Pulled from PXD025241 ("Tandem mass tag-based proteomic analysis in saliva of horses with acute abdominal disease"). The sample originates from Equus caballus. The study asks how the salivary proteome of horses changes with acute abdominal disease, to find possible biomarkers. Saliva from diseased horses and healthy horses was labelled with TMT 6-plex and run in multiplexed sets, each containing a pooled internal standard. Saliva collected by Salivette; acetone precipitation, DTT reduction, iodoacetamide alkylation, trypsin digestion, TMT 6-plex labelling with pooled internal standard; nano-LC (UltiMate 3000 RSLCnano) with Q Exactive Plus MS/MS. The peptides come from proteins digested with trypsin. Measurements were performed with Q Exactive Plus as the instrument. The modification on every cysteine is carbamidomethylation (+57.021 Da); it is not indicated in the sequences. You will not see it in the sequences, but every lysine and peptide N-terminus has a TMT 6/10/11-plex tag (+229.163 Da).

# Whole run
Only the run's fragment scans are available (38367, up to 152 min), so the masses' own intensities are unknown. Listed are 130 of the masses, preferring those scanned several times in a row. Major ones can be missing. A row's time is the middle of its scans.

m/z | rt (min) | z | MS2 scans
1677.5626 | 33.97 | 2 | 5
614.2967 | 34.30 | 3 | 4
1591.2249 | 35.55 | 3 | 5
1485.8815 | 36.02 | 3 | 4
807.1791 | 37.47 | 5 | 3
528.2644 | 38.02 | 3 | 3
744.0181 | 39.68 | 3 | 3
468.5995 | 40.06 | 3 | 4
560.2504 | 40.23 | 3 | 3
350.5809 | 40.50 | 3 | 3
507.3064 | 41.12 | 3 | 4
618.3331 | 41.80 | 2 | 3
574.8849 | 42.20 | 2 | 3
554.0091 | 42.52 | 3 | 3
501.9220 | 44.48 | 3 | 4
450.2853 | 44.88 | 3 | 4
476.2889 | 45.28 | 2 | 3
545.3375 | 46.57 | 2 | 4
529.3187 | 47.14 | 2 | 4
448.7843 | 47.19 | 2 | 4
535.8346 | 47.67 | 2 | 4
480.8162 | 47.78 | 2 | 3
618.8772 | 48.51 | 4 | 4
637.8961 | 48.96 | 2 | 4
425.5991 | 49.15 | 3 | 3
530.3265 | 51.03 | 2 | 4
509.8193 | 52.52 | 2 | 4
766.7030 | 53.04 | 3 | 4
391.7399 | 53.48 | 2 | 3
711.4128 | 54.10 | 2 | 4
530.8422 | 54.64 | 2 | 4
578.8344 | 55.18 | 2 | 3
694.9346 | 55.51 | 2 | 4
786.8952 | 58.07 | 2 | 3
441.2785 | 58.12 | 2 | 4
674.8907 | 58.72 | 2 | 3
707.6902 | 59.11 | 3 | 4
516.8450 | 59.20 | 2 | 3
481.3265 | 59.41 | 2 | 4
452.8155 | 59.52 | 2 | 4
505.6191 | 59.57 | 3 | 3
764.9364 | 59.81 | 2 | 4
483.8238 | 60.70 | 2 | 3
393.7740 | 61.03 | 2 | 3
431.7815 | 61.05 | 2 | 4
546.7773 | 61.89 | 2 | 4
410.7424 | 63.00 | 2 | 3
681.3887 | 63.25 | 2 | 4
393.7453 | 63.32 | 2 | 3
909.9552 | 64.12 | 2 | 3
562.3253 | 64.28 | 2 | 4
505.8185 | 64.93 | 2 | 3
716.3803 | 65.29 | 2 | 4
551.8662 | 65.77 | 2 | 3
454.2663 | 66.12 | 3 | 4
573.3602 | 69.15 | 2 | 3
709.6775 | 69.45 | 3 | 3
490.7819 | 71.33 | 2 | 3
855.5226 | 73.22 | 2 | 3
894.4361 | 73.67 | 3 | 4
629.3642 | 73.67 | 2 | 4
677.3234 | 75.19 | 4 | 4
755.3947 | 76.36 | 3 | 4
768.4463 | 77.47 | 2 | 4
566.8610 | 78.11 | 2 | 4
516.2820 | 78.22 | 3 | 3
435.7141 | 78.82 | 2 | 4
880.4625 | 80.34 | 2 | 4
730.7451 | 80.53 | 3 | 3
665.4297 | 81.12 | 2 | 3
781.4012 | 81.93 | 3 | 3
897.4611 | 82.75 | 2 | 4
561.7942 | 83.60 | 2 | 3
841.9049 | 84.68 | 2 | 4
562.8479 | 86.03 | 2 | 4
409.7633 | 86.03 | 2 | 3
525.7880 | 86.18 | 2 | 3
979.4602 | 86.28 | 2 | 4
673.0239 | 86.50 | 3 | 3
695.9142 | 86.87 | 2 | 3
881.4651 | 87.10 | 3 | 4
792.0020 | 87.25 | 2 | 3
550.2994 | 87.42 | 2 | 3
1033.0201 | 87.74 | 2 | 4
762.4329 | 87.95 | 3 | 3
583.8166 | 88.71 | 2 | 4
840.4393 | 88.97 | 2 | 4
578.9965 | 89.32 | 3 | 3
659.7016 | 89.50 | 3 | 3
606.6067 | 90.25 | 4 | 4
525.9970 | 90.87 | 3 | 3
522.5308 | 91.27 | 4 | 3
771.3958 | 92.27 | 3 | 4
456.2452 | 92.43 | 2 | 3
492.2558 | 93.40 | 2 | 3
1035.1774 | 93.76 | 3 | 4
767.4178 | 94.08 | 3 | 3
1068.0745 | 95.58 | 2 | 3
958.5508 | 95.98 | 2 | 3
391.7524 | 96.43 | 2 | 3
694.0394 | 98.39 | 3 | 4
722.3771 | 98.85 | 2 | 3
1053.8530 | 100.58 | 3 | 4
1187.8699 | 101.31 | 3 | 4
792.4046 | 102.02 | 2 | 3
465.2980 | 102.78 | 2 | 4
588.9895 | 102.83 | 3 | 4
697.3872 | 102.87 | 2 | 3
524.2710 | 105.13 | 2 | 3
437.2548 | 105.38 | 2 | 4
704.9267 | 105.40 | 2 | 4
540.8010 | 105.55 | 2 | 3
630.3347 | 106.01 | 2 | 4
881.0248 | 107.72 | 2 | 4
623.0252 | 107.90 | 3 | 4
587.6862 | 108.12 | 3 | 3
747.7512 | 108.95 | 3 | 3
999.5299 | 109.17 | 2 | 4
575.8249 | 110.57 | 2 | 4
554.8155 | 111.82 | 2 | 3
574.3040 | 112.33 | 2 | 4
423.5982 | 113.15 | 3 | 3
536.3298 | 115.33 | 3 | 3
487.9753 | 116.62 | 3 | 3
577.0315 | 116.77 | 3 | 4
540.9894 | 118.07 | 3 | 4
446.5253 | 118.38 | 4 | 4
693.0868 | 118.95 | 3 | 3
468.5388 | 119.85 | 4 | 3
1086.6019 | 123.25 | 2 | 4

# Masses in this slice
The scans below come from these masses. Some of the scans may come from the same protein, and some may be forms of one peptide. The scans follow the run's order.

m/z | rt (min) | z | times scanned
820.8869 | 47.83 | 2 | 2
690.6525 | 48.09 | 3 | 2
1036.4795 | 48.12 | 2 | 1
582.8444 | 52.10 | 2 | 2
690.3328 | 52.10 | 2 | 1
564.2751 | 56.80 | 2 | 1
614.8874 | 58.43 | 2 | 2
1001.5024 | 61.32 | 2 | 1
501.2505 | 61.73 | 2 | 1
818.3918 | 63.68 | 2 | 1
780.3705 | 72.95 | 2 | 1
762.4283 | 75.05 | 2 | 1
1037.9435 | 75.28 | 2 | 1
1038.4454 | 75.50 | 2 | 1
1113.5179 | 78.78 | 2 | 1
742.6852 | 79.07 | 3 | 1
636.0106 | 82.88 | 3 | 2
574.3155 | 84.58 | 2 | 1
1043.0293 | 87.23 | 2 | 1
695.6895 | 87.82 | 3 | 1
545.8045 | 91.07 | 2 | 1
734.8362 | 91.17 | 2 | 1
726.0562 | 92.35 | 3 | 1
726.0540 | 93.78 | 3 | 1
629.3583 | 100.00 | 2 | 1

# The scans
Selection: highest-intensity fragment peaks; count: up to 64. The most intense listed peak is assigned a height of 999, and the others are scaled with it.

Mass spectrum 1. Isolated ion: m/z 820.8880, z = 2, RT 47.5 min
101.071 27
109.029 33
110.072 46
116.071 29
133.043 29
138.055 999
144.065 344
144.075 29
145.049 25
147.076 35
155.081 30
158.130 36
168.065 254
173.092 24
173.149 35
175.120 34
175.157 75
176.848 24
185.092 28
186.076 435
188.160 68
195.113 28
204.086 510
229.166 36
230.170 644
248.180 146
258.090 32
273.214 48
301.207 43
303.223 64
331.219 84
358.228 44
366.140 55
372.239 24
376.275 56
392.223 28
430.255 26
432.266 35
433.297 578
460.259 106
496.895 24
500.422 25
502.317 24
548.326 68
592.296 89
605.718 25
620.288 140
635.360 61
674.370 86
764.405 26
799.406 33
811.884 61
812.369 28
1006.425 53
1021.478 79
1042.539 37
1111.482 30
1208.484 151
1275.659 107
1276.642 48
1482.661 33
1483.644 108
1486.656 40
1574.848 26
Best candidate: TECPCESN[Deamidated]GK (prob. 0.99)
From: VWFD domain-containing protein (F6WJD5)
Fragment annotation: tag ion = 230.170; y2 = 433.297; b8 = 1208.484; b3 = 620.288; b2 = 460.259; a3 = 592.296; b1 = 331.219; y7 = 1021.478; y3 = 548.326; a1 = 303.223; prec-H2O++ = 811.884; y4 = 635.360; y1 = 376.275; b6 = 1006.425; a2 = 432.266; immonium C(cam) = 133.043; prec-NH3++ = 812.369; y5 = 764.405

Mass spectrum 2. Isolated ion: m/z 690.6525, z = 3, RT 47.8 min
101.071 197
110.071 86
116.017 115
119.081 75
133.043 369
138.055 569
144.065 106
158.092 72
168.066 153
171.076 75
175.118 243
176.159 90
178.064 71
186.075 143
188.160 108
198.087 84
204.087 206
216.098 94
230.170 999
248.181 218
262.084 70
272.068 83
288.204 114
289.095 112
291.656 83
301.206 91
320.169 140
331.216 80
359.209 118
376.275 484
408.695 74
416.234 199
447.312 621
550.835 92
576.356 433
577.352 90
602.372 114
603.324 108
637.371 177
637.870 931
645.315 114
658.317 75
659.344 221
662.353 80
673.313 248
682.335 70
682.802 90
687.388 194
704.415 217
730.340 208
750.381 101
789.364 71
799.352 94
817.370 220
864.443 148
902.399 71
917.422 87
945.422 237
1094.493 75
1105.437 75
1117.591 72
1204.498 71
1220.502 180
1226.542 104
Best candidate: EGPCGSQCTCQEAK (prob. 0.99)
From: VWFD domain-containing protein (F6WJD5)
Fragment annotation: tag ion = 230.170; y2 = 447.312; y1 = 376.275; y3 = 576.356; immonium C(cam) = 133.043; b4 = 673.313; b7 = 945.422; b6 = 817.370; y4 = 704.415; b5 = 730.340; b2 = 416.234; immonium Q = 101.071; y4-NH3 = 687.388; y5 = 864.443; b1 = 359.209; b6-H2O = 799.352; a1 = 331.216

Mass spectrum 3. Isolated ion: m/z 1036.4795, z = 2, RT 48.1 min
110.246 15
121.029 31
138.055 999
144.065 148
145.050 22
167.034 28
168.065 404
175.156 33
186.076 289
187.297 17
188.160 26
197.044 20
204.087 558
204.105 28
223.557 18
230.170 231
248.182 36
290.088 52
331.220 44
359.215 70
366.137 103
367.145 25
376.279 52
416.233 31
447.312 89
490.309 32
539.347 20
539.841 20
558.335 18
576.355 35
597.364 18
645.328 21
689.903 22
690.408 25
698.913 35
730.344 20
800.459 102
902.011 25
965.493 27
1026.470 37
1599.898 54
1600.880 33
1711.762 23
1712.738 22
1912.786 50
Best candidate: EGPCGSQCTCQEAK via the M+2 peak (prob. 0.90)
From: VWFD domain-containing protein (F6WJD5)
Fragment annotation: tag ion = 230.170; y2 = 447.312; b1 = 359.215; y1 = 376.279; a1 = 331.220; prec-H2O++ = 1026.470; y3 = 576.355; b2 = 416.233; y6 = 965.493; y13 = 1711.762; b5 = 730.344; y3-H2O = 558.335

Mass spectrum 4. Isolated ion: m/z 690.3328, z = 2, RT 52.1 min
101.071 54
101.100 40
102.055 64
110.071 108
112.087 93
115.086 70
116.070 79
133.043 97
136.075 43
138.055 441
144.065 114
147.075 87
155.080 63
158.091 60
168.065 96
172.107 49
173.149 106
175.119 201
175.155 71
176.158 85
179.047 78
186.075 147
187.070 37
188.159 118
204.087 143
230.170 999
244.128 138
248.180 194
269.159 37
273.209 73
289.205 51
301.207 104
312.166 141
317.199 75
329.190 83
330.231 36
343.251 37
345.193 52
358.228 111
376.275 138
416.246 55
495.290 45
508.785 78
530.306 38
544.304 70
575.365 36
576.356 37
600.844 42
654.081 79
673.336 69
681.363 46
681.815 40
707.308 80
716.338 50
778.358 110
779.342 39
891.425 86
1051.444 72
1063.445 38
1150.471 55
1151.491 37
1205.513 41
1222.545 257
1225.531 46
Best candidate: SCTEALCPGR (prob. 0.75)
From: VWFD domain-containing protein (F6WJD5), if the peptide is right
Fragment annotation: tag ion = 230.170; y1 = 175.119; y3-NH3 = 312.166; b5 = 778.358; immonium C(cam) = 133.043; immonium R-NH3 = 112.087; b6 = 891.425; y3 = 329.190; b4 = 707.308; b1 = 317.199; y6 = 673.336; immonium E = 102.055; y1-NH3 = 158.091; a1 = 289.205; prec-NH3++ = 681.815; y9 = 1063.445

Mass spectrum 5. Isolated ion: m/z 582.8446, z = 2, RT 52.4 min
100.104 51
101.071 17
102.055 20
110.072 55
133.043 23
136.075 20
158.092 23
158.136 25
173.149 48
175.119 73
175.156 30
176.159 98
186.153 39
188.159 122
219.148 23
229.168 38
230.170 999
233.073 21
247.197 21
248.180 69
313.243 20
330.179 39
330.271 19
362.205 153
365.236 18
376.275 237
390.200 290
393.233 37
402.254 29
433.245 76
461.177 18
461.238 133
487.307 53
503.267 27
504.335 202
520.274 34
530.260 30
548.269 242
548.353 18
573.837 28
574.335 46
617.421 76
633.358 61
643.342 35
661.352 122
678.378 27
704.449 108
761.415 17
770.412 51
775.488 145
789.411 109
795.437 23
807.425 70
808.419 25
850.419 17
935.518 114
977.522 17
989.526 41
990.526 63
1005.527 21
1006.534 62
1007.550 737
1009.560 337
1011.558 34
Best candidate: CGTVAAK (prob. 0.55)
From: VWFD domain-containing protein (F6WJD5), if the peptide is right
Fragment annotation: tag ion = 230.170; b1 = 390.200; b3 = 548.269; y1 = 376.275; a1 = 362.205; y6 = 775.488; b6 = 789.411; y4 = 617.421; prec-NH3++ = 574.335; a3 = 520.274; b3-H2O = 530.260; prec-H2O++ = 573.837; immonium C(cam) = 133.043; a6 = 761.415

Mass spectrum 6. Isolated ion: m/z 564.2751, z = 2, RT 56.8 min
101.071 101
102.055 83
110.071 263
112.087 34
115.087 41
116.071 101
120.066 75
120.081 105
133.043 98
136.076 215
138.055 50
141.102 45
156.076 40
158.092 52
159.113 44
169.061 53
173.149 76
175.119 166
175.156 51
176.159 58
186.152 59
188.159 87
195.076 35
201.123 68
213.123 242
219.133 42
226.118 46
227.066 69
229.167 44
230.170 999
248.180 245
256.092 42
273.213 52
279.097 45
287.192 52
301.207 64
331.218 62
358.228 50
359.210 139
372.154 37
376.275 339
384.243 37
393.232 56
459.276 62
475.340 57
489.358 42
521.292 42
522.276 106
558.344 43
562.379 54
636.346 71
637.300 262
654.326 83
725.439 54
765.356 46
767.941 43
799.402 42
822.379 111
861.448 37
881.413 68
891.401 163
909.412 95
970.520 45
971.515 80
Best candidate: EYDQGSVT (prob. 0.99)
From: VWFD domain-containing protein (F6WJD5)
Fragment annotation: tag ion = 230.170; b3 = 637.300; immonium Y = 136.076; b6-H2O = 891.401; b1 = 359.210; b5 = 822.379; b2 = 522.276; immonium Q = 101.071; b6 = 909.412; y1-H2O = 102.055; y1 = 120.066; y2-H2O = 201.123; a6 = 881.413; a1 = 331.218; b4 = 765.356; y2 = 219.133

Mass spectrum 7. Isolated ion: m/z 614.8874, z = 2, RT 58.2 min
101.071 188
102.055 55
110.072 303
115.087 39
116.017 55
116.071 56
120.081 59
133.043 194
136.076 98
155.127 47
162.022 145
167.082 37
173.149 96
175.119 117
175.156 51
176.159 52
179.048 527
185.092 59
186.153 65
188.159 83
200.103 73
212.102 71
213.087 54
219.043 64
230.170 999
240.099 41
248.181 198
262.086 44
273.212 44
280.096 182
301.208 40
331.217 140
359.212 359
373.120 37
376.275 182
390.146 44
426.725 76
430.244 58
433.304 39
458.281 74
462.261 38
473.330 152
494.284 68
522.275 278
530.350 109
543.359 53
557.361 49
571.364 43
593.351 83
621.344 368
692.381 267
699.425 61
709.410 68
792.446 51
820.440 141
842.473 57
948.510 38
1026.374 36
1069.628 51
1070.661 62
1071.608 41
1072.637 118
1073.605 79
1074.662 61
Best candidate: EVIQPGK (prob. 0.60)
From: VWFD domain-containing protein (F6WJD5), if the peptide is right
Fragment annotation: tag ion = 230.170; b1 = 359.212; immonium Q = 101.071; y1 = 376.275; a1 = 331.217; y3 = 530.350; b2 = 458.281; b4 = 699.425; immonium E = 102.055; b3 = 571.364

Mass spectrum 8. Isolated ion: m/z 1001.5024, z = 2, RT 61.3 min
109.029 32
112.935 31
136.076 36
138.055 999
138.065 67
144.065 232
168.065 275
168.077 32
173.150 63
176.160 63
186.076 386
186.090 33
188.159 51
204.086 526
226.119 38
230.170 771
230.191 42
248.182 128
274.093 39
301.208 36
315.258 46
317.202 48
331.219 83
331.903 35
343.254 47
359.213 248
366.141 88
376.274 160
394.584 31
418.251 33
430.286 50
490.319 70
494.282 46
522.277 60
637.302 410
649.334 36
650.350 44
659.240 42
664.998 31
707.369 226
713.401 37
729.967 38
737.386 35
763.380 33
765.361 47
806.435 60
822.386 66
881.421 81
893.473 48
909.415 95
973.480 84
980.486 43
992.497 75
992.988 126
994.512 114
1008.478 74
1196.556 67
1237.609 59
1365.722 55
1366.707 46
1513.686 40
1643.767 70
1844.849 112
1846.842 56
Against scan 6, the neutral mass is about 874.45 Da heavier. The peaks in common include that scan's b1, b2, b3, b4, b5 and b6. Moved by the same mass: scan 6's y1 to 994.512 (y7 here).
Best candidate: EYDQGSVTSVGCNK (prob. 0.99)
From: VWFD domain-containing protein (F6WJD5)
Fragment annotation: tag ion = 230.170; b3 = 637.302; b1 = 359.213; y4 = 707.369; y1 = 376.274; prec-NH3++ = 992.988; y7 = 994.512; b6 = 909.415; a1 = 331.219; a6 = 881.421; prec-H2O++ = 992.497; b7 = 1008.478; y13 = 1643.767; y2 = 490.319; b9 = 1196.556; b5 = 822.386; y5 = 806.435; b2 = 522.277; y11 = 1365.722; y6 = 893.473; b4 = 765.361; a2 = 494.282; y3 = 650.350; a7 = 980.486; immonium Y = 136.076

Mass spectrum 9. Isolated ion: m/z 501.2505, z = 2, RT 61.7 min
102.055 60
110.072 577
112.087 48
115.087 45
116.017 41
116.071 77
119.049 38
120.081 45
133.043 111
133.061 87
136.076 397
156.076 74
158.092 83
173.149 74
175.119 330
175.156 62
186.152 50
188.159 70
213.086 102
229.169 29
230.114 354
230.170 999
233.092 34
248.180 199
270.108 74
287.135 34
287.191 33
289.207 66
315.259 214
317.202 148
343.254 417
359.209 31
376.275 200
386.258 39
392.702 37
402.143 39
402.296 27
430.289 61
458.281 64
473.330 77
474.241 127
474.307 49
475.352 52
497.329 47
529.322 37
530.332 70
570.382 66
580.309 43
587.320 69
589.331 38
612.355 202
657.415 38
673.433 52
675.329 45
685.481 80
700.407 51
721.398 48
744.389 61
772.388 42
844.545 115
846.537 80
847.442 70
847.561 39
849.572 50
Best candidate: IPGDCPN (prob. 0.95)
From: VWFD domain-containing protein (F6WJD5)
Fragment annotation: tag ion = 230.170; b1 = 343.254; y2 = 230.114; a1 = 315.259; b4 = 612.355; immonium C(cam) = 133.043; y2-NH3 = 213.086; y1 = 133.061; int. PGD = 270.108; a5 = 744.389; b3 = 497.329; b5 = 772.388

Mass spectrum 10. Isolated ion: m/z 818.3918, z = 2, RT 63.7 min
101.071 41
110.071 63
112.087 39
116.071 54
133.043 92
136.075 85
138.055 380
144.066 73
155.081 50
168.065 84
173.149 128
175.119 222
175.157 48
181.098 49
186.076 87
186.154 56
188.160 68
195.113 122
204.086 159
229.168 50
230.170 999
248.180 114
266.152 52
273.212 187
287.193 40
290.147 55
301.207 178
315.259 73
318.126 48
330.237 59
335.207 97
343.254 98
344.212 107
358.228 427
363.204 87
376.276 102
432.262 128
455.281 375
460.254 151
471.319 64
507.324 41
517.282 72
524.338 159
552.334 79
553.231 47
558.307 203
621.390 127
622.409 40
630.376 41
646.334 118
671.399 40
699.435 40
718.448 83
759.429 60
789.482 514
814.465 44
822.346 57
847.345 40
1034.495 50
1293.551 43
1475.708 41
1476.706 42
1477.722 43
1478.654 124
Best candidate: IQIDDNNCVCR (prob. 0.75)
From: VWFD domain-containing protein (F6WJD5), if the peptide is right
Fragment annotation: y1 = 175.119; immonium C(cam) = 133.043; b2 = 471.319; y6 = 822.346; y2-NH3 = 318.126; b5 = 814.465; y10 = 1293.551; immonium Q = 101.071; b4 = 699.435; immonium R-NH3 = 112.087

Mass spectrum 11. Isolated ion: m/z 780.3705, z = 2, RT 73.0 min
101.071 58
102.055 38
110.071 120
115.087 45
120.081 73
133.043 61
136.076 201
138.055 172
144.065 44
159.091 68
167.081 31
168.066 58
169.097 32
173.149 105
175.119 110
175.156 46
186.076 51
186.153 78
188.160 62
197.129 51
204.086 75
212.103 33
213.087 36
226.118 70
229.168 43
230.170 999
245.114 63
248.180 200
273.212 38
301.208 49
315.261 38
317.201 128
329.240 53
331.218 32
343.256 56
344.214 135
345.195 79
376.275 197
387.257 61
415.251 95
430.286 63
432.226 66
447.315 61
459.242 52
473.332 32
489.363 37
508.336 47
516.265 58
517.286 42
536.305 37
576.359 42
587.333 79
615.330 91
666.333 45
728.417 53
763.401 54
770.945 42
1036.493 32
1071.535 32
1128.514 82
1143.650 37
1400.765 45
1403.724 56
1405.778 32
Best candidate: SDGPGTYEYWR (prob. 0.35)
From: VWFD domain-containing protein (F6WJD5), if the peptide is right
Fragment annotation: tag ion = 230.170; immonium Y = 136.076; b1 = 317.201; y1 = 175.119; y9 = 1128.514; immonium W = 159.091; b2 = 432.226; immonium E = 102.055; b8 = 1036.493

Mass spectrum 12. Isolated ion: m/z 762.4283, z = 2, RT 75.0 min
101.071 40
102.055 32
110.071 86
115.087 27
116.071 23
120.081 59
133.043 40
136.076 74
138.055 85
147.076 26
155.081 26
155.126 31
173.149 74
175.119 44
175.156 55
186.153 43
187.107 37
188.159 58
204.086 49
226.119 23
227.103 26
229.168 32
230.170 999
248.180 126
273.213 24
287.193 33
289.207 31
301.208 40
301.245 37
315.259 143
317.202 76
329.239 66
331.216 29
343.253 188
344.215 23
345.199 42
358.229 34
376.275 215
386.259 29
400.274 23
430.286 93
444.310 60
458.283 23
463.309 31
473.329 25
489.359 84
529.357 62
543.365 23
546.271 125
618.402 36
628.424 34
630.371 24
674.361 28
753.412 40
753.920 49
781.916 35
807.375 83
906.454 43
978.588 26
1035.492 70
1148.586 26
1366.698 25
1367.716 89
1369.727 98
Best candidate: SGGDFNVEIK (prob. 0.99)
From: VWFD domain-containing protein (F6WJD5)
Fragment annotation: tag ion = 230.170; y1 = 376.275; b4 = 546.271; y2 = 489.359; b6 = 807.375; b1 = 317.202; b8 = 1035.492; immonium F = 120.081; prec-NH3++ = 753.920; b7 = 906.454; prec-H2O++ = 753.412; y3 = 618.402; immonium E = 102.055; a1 = 289.207; y6 = 978.588; b9 = 1148.586

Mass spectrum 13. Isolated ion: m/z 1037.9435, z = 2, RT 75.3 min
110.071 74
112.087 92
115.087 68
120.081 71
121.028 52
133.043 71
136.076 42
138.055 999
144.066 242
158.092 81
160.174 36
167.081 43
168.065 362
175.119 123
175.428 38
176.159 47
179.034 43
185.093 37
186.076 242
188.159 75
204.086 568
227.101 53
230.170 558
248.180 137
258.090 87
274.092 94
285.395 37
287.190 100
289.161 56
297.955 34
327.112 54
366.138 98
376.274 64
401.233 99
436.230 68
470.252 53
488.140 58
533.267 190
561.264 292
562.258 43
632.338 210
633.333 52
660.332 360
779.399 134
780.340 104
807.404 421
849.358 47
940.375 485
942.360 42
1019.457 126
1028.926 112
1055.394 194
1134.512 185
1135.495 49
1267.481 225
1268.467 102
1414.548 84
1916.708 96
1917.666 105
Best candidate: GNCVFPDDCPCSFGGR via the M+1 peak (prob. 0.99)
From: VWFD domain-containing protein (F6WJD5)
Fragment annotation: tag ion = 230.170; y8 = 940.375; b5 = 807.404; b4 = 660.332; b3 = 561.264; y11 = 1267.481; a4 = 632.338; y9 = 1055.394; a3 = 533.267; b8 = 1134.512; y1 = 175.119; prec-NH3++ = 1028.926; y7 = 780.340; b1 = 287.190; b2 = 401.233; immonium R-NH3 = 112.087; y12 = 1414.548; y1-NH3 = 158.092; immonium F = 120.081; immonium C(cam) = 133.043; y4 = 436.230; int. PDDC = 488.140; y3 = 289.161

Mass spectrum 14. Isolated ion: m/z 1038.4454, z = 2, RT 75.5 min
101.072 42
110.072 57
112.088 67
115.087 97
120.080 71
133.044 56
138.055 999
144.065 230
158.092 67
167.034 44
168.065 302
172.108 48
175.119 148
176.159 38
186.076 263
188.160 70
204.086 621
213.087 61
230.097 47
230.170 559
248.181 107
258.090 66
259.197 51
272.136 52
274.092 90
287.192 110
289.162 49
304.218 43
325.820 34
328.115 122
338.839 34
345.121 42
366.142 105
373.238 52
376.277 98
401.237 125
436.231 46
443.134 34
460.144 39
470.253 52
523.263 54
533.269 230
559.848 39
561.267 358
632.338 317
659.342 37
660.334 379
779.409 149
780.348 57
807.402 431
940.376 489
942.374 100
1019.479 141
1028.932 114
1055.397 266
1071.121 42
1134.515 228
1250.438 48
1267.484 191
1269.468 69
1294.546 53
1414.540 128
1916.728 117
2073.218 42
Best candidate: GNCVFPDDCPCSFGGR via the M+2 peak (prob. 0.99)
From: VWFD domain-containing protein (F6WJD5)
Fragment annotation: tag ion = 230.170; y8 = 940.376; b5 = 807.402; b4 = 660.334; b3 = 561.267; a4 = 632.338; y9 = 1055.397; a3 = 533.269; b8 = 1134.515; y11 = 1267.484; a5 = 779.409; y1 = 175.119; b7 = 1019.479; y12 = 1414.540; b2 = 401.237; int. PDD = 328.115; prec-NH3++ = 1028.932; b1 = 287.192; immonium F = 120.080; immonium R-NH3 = 112.088; y1-NH3 = 158.092; int. CP = 258.090; int. PD = 213.087; y7 = 780.348; immonium C(cam) = 133.044; y5 = 523.263; b9 = 1294.546; a2 = 373.238; y3-NH3 = 272.136; a1 = 259.197; y3 = 289.162; int. CP-CO = 230.097; y4 = 436.231; int. PCS = 345.121

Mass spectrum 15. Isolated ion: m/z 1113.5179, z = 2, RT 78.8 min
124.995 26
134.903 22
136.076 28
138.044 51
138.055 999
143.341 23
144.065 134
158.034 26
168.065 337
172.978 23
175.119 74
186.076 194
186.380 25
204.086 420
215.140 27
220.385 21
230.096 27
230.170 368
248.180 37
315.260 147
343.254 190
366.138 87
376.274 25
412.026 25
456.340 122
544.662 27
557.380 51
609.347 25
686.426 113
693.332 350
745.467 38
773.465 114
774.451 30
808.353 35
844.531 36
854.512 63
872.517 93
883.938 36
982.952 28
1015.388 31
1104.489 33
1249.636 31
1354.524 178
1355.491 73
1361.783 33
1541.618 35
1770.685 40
Best candidate: ILTESVPCCEDGLTCSR (prob. 0.90)
From: VWFD domain-containing protein (F6WJD5)
Fragment annotation: tag ion = 230.170; y6 = 693.332; b1 = 343.254; y11 = 1354.524; a1 = 315.260; b2 = 456.340; b5 = 773.465; b4 = 686.426; b6 = 872.517; y1 = 175.119; b6-H2O = 854.512; b3 = 557.380; y15 = 1770.685; a5 = 745.467; a6 = 844.531; y7 = 808.353

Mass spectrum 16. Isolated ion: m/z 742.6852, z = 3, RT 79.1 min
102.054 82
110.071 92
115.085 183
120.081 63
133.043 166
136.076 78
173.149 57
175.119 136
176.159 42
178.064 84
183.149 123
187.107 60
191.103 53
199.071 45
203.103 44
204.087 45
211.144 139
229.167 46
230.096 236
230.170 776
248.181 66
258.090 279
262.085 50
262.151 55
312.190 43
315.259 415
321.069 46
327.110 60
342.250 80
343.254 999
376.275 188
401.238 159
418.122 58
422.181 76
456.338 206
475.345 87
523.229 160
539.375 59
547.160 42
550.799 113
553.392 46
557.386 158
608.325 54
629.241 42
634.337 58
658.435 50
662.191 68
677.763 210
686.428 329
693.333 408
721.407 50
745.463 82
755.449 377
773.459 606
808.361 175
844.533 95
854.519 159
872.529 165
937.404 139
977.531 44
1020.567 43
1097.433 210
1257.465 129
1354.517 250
The same neutral mass as scan 15, in a different charge state and at about the same time. The peaks in common include scan 15's b3, b4, b5, b6, y1, y6, y7 and y11.
Best candidate: ILTESVPCCEDGLTCSR (prob. 0.99)
From: VWFD domain-containing protein (F6WJD5)
Fragment annotation: b1 = 343.254; tag ion = 230.170; b5 = 773.459; a1 = 315.259; y6 = 693.333; b5-H2O = 755.449; b4 = 686.428; int. PC = 258.090; y11 = 1354.517; int. PC-CO = 230.096; y11++ = 677.763; y9 = 1097.433; b2 = 456.338; y7 = 808.361; immonium C(cam) = 133.043; b6 = 872.529; y4 = 523.229; b6-H2O = 854.519; b3 = 557.386; y8 = 937.404; y1 = 175.119; y10 = 1257.465; a6 = 844.533; a5 = 745.463; immonium E = 102.054; y3 = 422.181; int. PCCED = 662.191; int. SV = 187.107; b3-H2O = 539.375; int. PCC = 418.122; y2 = 262.151; a4 = 658.435; int. TC = 262.085; int. CC = 321.069; int. PCCE = 547.160; y10++ = 629.241

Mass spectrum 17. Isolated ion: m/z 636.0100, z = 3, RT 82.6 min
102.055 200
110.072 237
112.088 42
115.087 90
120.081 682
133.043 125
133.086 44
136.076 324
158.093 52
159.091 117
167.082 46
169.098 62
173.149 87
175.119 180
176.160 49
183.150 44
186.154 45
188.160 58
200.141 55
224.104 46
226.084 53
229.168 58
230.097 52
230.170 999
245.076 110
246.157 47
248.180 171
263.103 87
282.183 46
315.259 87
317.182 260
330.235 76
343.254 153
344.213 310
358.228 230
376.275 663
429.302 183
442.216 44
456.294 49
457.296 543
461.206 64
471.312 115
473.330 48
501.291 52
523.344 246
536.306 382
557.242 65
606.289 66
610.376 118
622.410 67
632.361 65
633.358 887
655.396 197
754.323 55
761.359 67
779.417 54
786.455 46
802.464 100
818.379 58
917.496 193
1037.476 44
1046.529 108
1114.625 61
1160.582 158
Best candidate: NIPSFEENLPCK (prob. 0.99)
From: VWFD domain-containing protein (F6WJD5)
Fragment annotation: tag ion = 230.170; y3 = 633.358; immonium F = 120.081; y1 = 376.275; b2 = 457.296; y2 = 536.306; b1 = 344.213; y3++ = 317.182; immonium E = 102.055; b6 = 917.496; a2 = 429.302; b8 = 1160.582; immonium C(cam) = 133.043; b7 = 1046.529; int. PSFE = 461.206

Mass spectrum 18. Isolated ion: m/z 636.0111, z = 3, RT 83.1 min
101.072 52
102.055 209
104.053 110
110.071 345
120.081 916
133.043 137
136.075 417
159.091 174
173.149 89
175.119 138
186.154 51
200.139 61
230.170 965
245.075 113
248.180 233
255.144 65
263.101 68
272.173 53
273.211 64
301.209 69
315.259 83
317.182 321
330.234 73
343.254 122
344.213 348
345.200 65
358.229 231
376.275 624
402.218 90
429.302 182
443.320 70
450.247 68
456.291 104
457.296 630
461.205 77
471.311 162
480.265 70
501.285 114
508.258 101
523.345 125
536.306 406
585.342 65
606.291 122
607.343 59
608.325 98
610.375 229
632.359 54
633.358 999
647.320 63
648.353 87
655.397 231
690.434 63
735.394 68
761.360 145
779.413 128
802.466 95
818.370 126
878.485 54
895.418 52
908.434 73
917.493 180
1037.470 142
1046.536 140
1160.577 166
Same precursor as scan 17. Recurring here: scan 17's b2, b6, b7, b8, y1, y2, y3 and y3++.
Best candidate: NIPSFEENLPCK (prob. 0.99)
From: VWFD domain-containing protein (F6WJD5)
Fragment annotation: y3 = 633.358; tag ion = 230.170; immonium F = 120.081; b2 = 457.296; y1 = 376.275; y2 = 536.306; b1 = 344.213; y3++ = 317.182; immonium E = 102.055; a2 = 429.302; b6 = 917.493; b8 = 1160.577; b7 = 1046.536; immonium C(cam) = 133.043; int. PSFE = 461.205

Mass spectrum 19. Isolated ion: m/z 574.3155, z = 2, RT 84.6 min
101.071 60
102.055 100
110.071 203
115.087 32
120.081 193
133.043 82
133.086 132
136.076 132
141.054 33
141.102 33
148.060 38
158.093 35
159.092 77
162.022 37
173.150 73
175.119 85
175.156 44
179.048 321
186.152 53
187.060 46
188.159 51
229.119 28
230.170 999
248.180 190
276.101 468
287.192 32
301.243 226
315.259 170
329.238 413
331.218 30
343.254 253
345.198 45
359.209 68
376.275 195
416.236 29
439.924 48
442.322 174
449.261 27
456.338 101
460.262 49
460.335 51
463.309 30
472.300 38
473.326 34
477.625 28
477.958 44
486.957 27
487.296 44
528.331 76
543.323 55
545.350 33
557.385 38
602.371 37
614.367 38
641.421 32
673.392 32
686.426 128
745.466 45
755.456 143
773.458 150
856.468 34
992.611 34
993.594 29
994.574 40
Compared with scan 15, this peptide measures about 1078.40 Da lighter. Recurring here: that scan's b1, b2, b3, b4 and b5.
Best candidate: ILTESVPC (prob. 0.99)
From: VWFD domain-containing protein (F6WJD5)
Fragment annotation: tag ion = 230.170; y2 = 276.101; y1 = 179.048; b1 = 343.254; a1 = 315.259; b5 = 773.458; b5-H2O = 755.456; b4 = 686.426; b2 = 456.338; immonium E = 102.055; immonium C(cam) = 133.043; a5 = 745.466; b3 = 557.385

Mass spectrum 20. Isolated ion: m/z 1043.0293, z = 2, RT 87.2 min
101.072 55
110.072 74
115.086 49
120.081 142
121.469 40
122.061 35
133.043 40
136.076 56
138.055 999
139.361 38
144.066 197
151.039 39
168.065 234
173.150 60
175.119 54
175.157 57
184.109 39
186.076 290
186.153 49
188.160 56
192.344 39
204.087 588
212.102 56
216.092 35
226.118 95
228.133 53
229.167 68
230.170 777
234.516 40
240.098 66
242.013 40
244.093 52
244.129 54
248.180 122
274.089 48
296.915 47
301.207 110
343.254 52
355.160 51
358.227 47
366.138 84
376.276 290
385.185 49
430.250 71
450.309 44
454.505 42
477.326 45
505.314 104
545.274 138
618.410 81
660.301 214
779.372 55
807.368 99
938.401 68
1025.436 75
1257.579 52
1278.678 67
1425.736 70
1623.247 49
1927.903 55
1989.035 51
Best candidate: AEDDFMSSQNILEK (prob. 0.99)
From: VWFD domain-containing protein (F6WJD5)
Fragment annotation: tag ion = 230.170; y1 = 376.276; b4 = 660.301; immonium F = 120.081; b3 = 545.274; b1 = 301.207; y2 = 505.314; b5 = 807.368; y3 = 618.410; b7 = 1025.436; b2 = 430.250; y10 = 1425.736; b6 = 938.401; y9 = 1278.678; a5 = 779.372; immonium Q = 101.072

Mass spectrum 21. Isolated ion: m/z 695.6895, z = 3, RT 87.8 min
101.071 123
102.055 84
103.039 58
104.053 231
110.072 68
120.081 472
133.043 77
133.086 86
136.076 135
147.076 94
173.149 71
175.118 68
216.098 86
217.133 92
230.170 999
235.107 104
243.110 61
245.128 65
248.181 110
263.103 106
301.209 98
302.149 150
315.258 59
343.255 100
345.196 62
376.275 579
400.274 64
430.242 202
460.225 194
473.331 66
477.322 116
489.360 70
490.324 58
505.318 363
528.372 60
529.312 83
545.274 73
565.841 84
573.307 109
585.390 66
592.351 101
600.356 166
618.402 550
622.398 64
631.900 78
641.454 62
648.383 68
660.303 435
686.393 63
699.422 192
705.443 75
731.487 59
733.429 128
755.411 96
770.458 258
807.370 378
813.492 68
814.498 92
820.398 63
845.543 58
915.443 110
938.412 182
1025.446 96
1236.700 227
Same neutral mass as scan 20, at another charge. Recurring here: scan 20's b3, b4, b5, b6, b7, y1, y2 and y3.
Best candidate: AEDDFMSSQNILEK (prob. 0.99)
From: VWFD domain-containing protein (F6WJD5)
Fragment annotation: tag ion = 230.170; y1 = 376.275; y3 = 618.402; immonium F = 120.081; b4 = 660.303; b5 = 807.370; y2 = 505.318; immonium M = 104.053; b6 = 938.412; immonium Q = 101.071; b1 = 301.209; b7 = 1025.446; immonium E = 102.055; b3 = 545.274; y4 = 731.487

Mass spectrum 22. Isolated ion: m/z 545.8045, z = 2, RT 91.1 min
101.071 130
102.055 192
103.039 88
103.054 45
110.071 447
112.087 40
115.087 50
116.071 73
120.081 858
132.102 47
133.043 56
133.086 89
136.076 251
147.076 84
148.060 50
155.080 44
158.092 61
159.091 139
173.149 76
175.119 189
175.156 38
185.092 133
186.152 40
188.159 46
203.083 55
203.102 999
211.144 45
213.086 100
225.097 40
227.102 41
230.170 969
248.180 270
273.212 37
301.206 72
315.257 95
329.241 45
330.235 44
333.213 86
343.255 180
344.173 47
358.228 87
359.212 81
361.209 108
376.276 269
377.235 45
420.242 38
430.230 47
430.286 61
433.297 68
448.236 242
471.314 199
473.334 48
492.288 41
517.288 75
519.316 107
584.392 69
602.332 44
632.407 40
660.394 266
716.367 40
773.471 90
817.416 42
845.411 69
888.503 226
Best candidate: MSVILDPS (prob. 0.98)
From: VWFD domain-containing protein (F6WJD5)
Fragment annotation: y2 = 203.102; tag ion = 230.170; b4 = 660.394; b2 = 448.236; b6 = 888.503; y2-H2O = 185.092; b1 = 361.209; a3 = 519.316; b5 = 773.471; a1 = 333.213; b2-H2O = 430.230; a2 = 420.242

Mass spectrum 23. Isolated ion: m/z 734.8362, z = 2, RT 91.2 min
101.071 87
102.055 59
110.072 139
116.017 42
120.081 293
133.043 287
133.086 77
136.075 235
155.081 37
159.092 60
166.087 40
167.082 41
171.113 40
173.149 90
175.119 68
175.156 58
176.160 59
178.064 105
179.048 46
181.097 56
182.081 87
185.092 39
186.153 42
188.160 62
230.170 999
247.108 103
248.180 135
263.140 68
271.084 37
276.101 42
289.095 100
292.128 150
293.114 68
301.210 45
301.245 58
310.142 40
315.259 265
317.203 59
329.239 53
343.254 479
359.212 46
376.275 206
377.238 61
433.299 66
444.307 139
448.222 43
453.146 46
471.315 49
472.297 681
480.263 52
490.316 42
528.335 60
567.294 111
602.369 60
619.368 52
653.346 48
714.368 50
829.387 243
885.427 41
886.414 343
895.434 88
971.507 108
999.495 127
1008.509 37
Best candidate: SYSFDGLCQY (prob. 0.99)
From: VWFD domain-containing protein (F6WJD5)
Fragment annotation: tag ion = 230.170; b6 = 886.414; immonium F = 120.081; immonium C(cam) = 133.043; b5 = 829.387; immonium Y = 136.075; y2-H2O = 292.128; b7 = 999.495; b3 = 567.294; y1 = 182.081; immonium Q = 101.071; y2-NH3 = 293.114; b1 = 317.203; b2 = 480.263; b4 = 714.368; y3-NH3 = 453.146; y2 = 310.142

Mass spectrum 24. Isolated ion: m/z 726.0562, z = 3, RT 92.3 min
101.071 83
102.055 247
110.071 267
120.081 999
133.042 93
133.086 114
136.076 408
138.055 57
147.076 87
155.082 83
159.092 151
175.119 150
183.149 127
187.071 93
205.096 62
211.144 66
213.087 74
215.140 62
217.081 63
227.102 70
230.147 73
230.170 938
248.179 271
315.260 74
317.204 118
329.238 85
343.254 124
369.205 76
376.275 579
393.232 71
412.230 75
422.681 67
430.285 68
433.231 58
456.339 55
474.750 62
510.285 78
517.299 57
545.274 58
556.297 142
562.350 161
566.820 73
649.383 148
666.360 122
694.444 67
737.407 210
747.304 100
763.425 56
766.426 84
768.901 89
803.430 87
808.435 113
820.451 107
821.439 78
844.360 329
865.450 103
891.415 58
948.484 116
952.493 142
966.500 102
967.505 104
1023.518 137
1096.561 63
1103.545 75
Best candidate: YSSVATGALEFGNSWK via the M+1 peak (prob. 0.99)
From: VWFD domain-containing protein (F6WJD5)
Fragment annotation: immonium F = 120.081; tag ion = 230.170; y1 = 376.275; immonium Y = 136.076; immonium E = 102.055; b5 = 737.407; y2 = 562.350; immonium W = 159.092; y3 = 649.383; b4 = 666.360; b8-H2O = 948.484; y5 = 820.451; y6 = 967.505; b8 = 966.500; y5-NH3 = 803.430; b1 = 393.232; y7 = 1096.561; y4 = 763.425

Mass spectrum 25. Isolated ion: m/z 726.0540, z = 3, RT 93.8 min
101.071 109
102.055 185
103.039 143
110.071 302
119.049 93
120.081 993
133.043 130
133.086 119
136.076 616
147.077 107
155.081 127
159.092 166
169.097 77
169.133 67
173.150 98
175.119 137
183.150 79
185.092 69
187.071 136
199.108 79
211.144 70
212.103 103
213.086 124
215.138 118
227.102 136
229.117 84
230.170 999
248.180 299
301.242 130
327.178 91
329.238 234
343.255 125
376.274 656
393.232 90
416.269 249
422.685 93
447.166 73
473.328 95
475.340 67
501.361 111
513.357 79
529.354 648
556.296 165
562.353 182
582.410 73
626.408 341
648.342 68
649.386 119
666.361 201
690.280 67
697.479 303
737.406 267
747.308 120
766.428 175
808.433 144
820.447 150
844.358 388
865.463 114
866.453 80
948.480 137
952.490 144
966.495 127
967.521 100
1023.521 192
Best candidate: YSSVATGALEFGNSWK via the M+1 peak (prob. 0.99)
From: VWFD domain-containing protein (F6WJD5)
Fragment annotation: tag ion = 230.170; immonium F = 120.081; y1 = 376.274; immonium Y = 136.076; b5 = 737.406; b4 = 666.361; immonium E = 102.055; y2 = 562.353; immonium W = 159.092; y5 = 820.447; b8 = 966.495; y3 = 649.386; y6 = 967.521; b1 = 393.232

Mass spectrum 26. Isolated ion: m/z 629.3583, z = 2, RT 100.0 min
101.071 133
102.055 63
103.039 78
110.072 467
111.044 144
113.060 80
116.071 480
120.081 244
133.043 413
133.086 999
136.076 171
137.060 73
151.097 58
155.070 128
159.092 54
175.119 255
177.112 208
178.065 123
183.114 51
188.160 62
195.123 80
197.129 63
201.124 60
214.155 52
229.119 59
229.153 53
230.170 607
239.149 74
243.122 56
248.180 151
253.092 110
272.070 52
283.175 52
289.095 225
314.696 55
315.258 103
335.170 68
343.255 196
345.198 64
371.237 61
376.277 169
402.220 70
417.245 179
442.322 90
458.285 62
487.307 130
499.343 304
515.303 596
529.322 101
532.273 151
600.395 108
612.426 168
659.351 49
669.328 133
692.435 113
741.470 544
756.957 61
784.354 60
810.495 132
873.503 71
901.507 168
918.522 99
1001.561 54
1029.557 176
Best candidate: DGILLCQIP (prob. 0.99)
From: VWFD domain-containing protein (F6WJD5)
Fragment annotation: tag ion = 230.170; b3 = 515.303; b5 = 741.470; y1 = 116.071; immonium C(cam) = 133.043; b7 = 1029.557; b6 = 901.507; immonium Q = 101.071; a3 = 487.307; a6 = 873.503; b2 = 402.220; b1 = 345.198; a7 = 1001.561; y2 = 229.153

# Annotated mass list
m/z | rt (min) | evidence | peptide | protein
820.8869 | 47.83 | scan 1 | TECPCESN[Deamidated]GK | VWFD domain-containing protein (F6WJD5)
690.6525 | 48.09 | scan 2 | EGPCGSQCTCQEAK | VWFD domain-containing protein (F6WJD5)
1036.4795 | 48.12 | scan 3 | EGPCGSQCTCQEAK via the M+2 peak | VWFD domain-containing protein (F6WJD5)
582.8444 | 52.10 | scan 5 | CGTVAAK (uncertain) | VWFD domain-containing protein (F6WJD5), if the peptide is right
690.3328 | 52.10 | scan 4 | SCTEALCPGR (uncertain) | VWFD domain-containing protein (F6WJD5), if the peptide is right
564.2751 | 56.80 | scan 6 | EYDQGSVT | VWFD domain-containing protein (F6WJD5)
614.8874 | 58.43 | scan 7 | EVIQPGK (uncertain) | VWFD domain-containing protein (F6WJD5), if the peptide is right
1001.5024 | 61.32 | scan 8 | EYDQGSVTSVGCNK | VWFD domain-containing protein (F6WJD5)
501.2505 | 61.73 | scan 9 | IPGDCPN | VWFD domain-containing protein (F6WJD5)
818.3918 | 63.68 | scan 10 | IQIDDNNCVCR (uncertain) | VWFD domain-containing protein (F6WJD5), if the peptide is right
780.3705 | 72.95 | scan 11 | SDGPGTYEYWR (only a guess) | VWFD domain-containing protein (F6WJD5), if the peptide is right
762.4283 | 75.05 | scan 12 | SGGDFNVEIK | VWFD domain-containing protein (F6WJD5)
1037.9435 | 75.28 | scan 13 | GNCVFPDDCPCSFGGR via the M+1 peak | VWFD domain-containing protein (F6WJD5)
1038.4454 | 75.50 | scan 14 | GNCVFPDDCPCSFGGR via the M+2 peak | VWFD domain-containing protein (F6WJD5)
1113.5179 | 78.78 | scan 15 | ILTESVPCCEDGLTCSR | VWFD domain-containing protein (F6WJD5)
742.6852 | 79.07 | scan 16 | ILTESVPCCEDGLTCSR | VWFD domain-containing protein (F6WJD5)
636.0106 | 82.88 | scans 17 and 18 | NIPSFEENLPCK | VWFD domain-containing protein (F6WJD5)
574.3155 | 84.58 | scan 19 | ILTESVPC | VWFD domain-containing protein (F6WJD5)
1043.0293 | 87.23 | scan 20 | AEDDFMSSQNILEK | VWFD domain-containing protein (F6WJD5)
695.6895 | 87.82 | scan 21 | AEDDFMSSQNILEK | VWFD domain-containing protein (F6WJD5)
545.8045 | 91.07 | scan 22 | MSVILDPS | VWFD domain-containing protein (F6WJD5)
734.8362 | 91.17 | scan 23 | SYSFDGLCQY | VWFD domain-containing protein (F6WJD5)
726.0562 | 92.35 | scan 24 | YSSVATGALEFGNSWK via the M+1 peak | VWFD domain-containing protein (F6WJD5)
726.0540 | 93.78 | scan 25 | YSSVATGALEFGNSWK via the M+1 peak | VWFD domain-containing protein (F6WJD5)
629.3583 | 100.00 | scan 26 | DGILLCQIP | VWFD domain-containing protein (F6WJD5)

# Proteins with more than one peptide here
- Scans 1, 2, 3, 6, 8, 9, 12, 13, 14, 15, 16, 17, 18, 19, 20, 21, 22, 23, 24, 25 and 26: 15 peptides of VWFD domain-containing protein (F6WJD5). These scans cover residues 84-93, 197-203, 345-354, 363-376, 520-533, 721-729, 763-774, 789-818, 852-861, 877-893, 956-963 and 987-1002 of its 1719 residues. Scans 4, 5, 7, 10 and 11 may belong here too.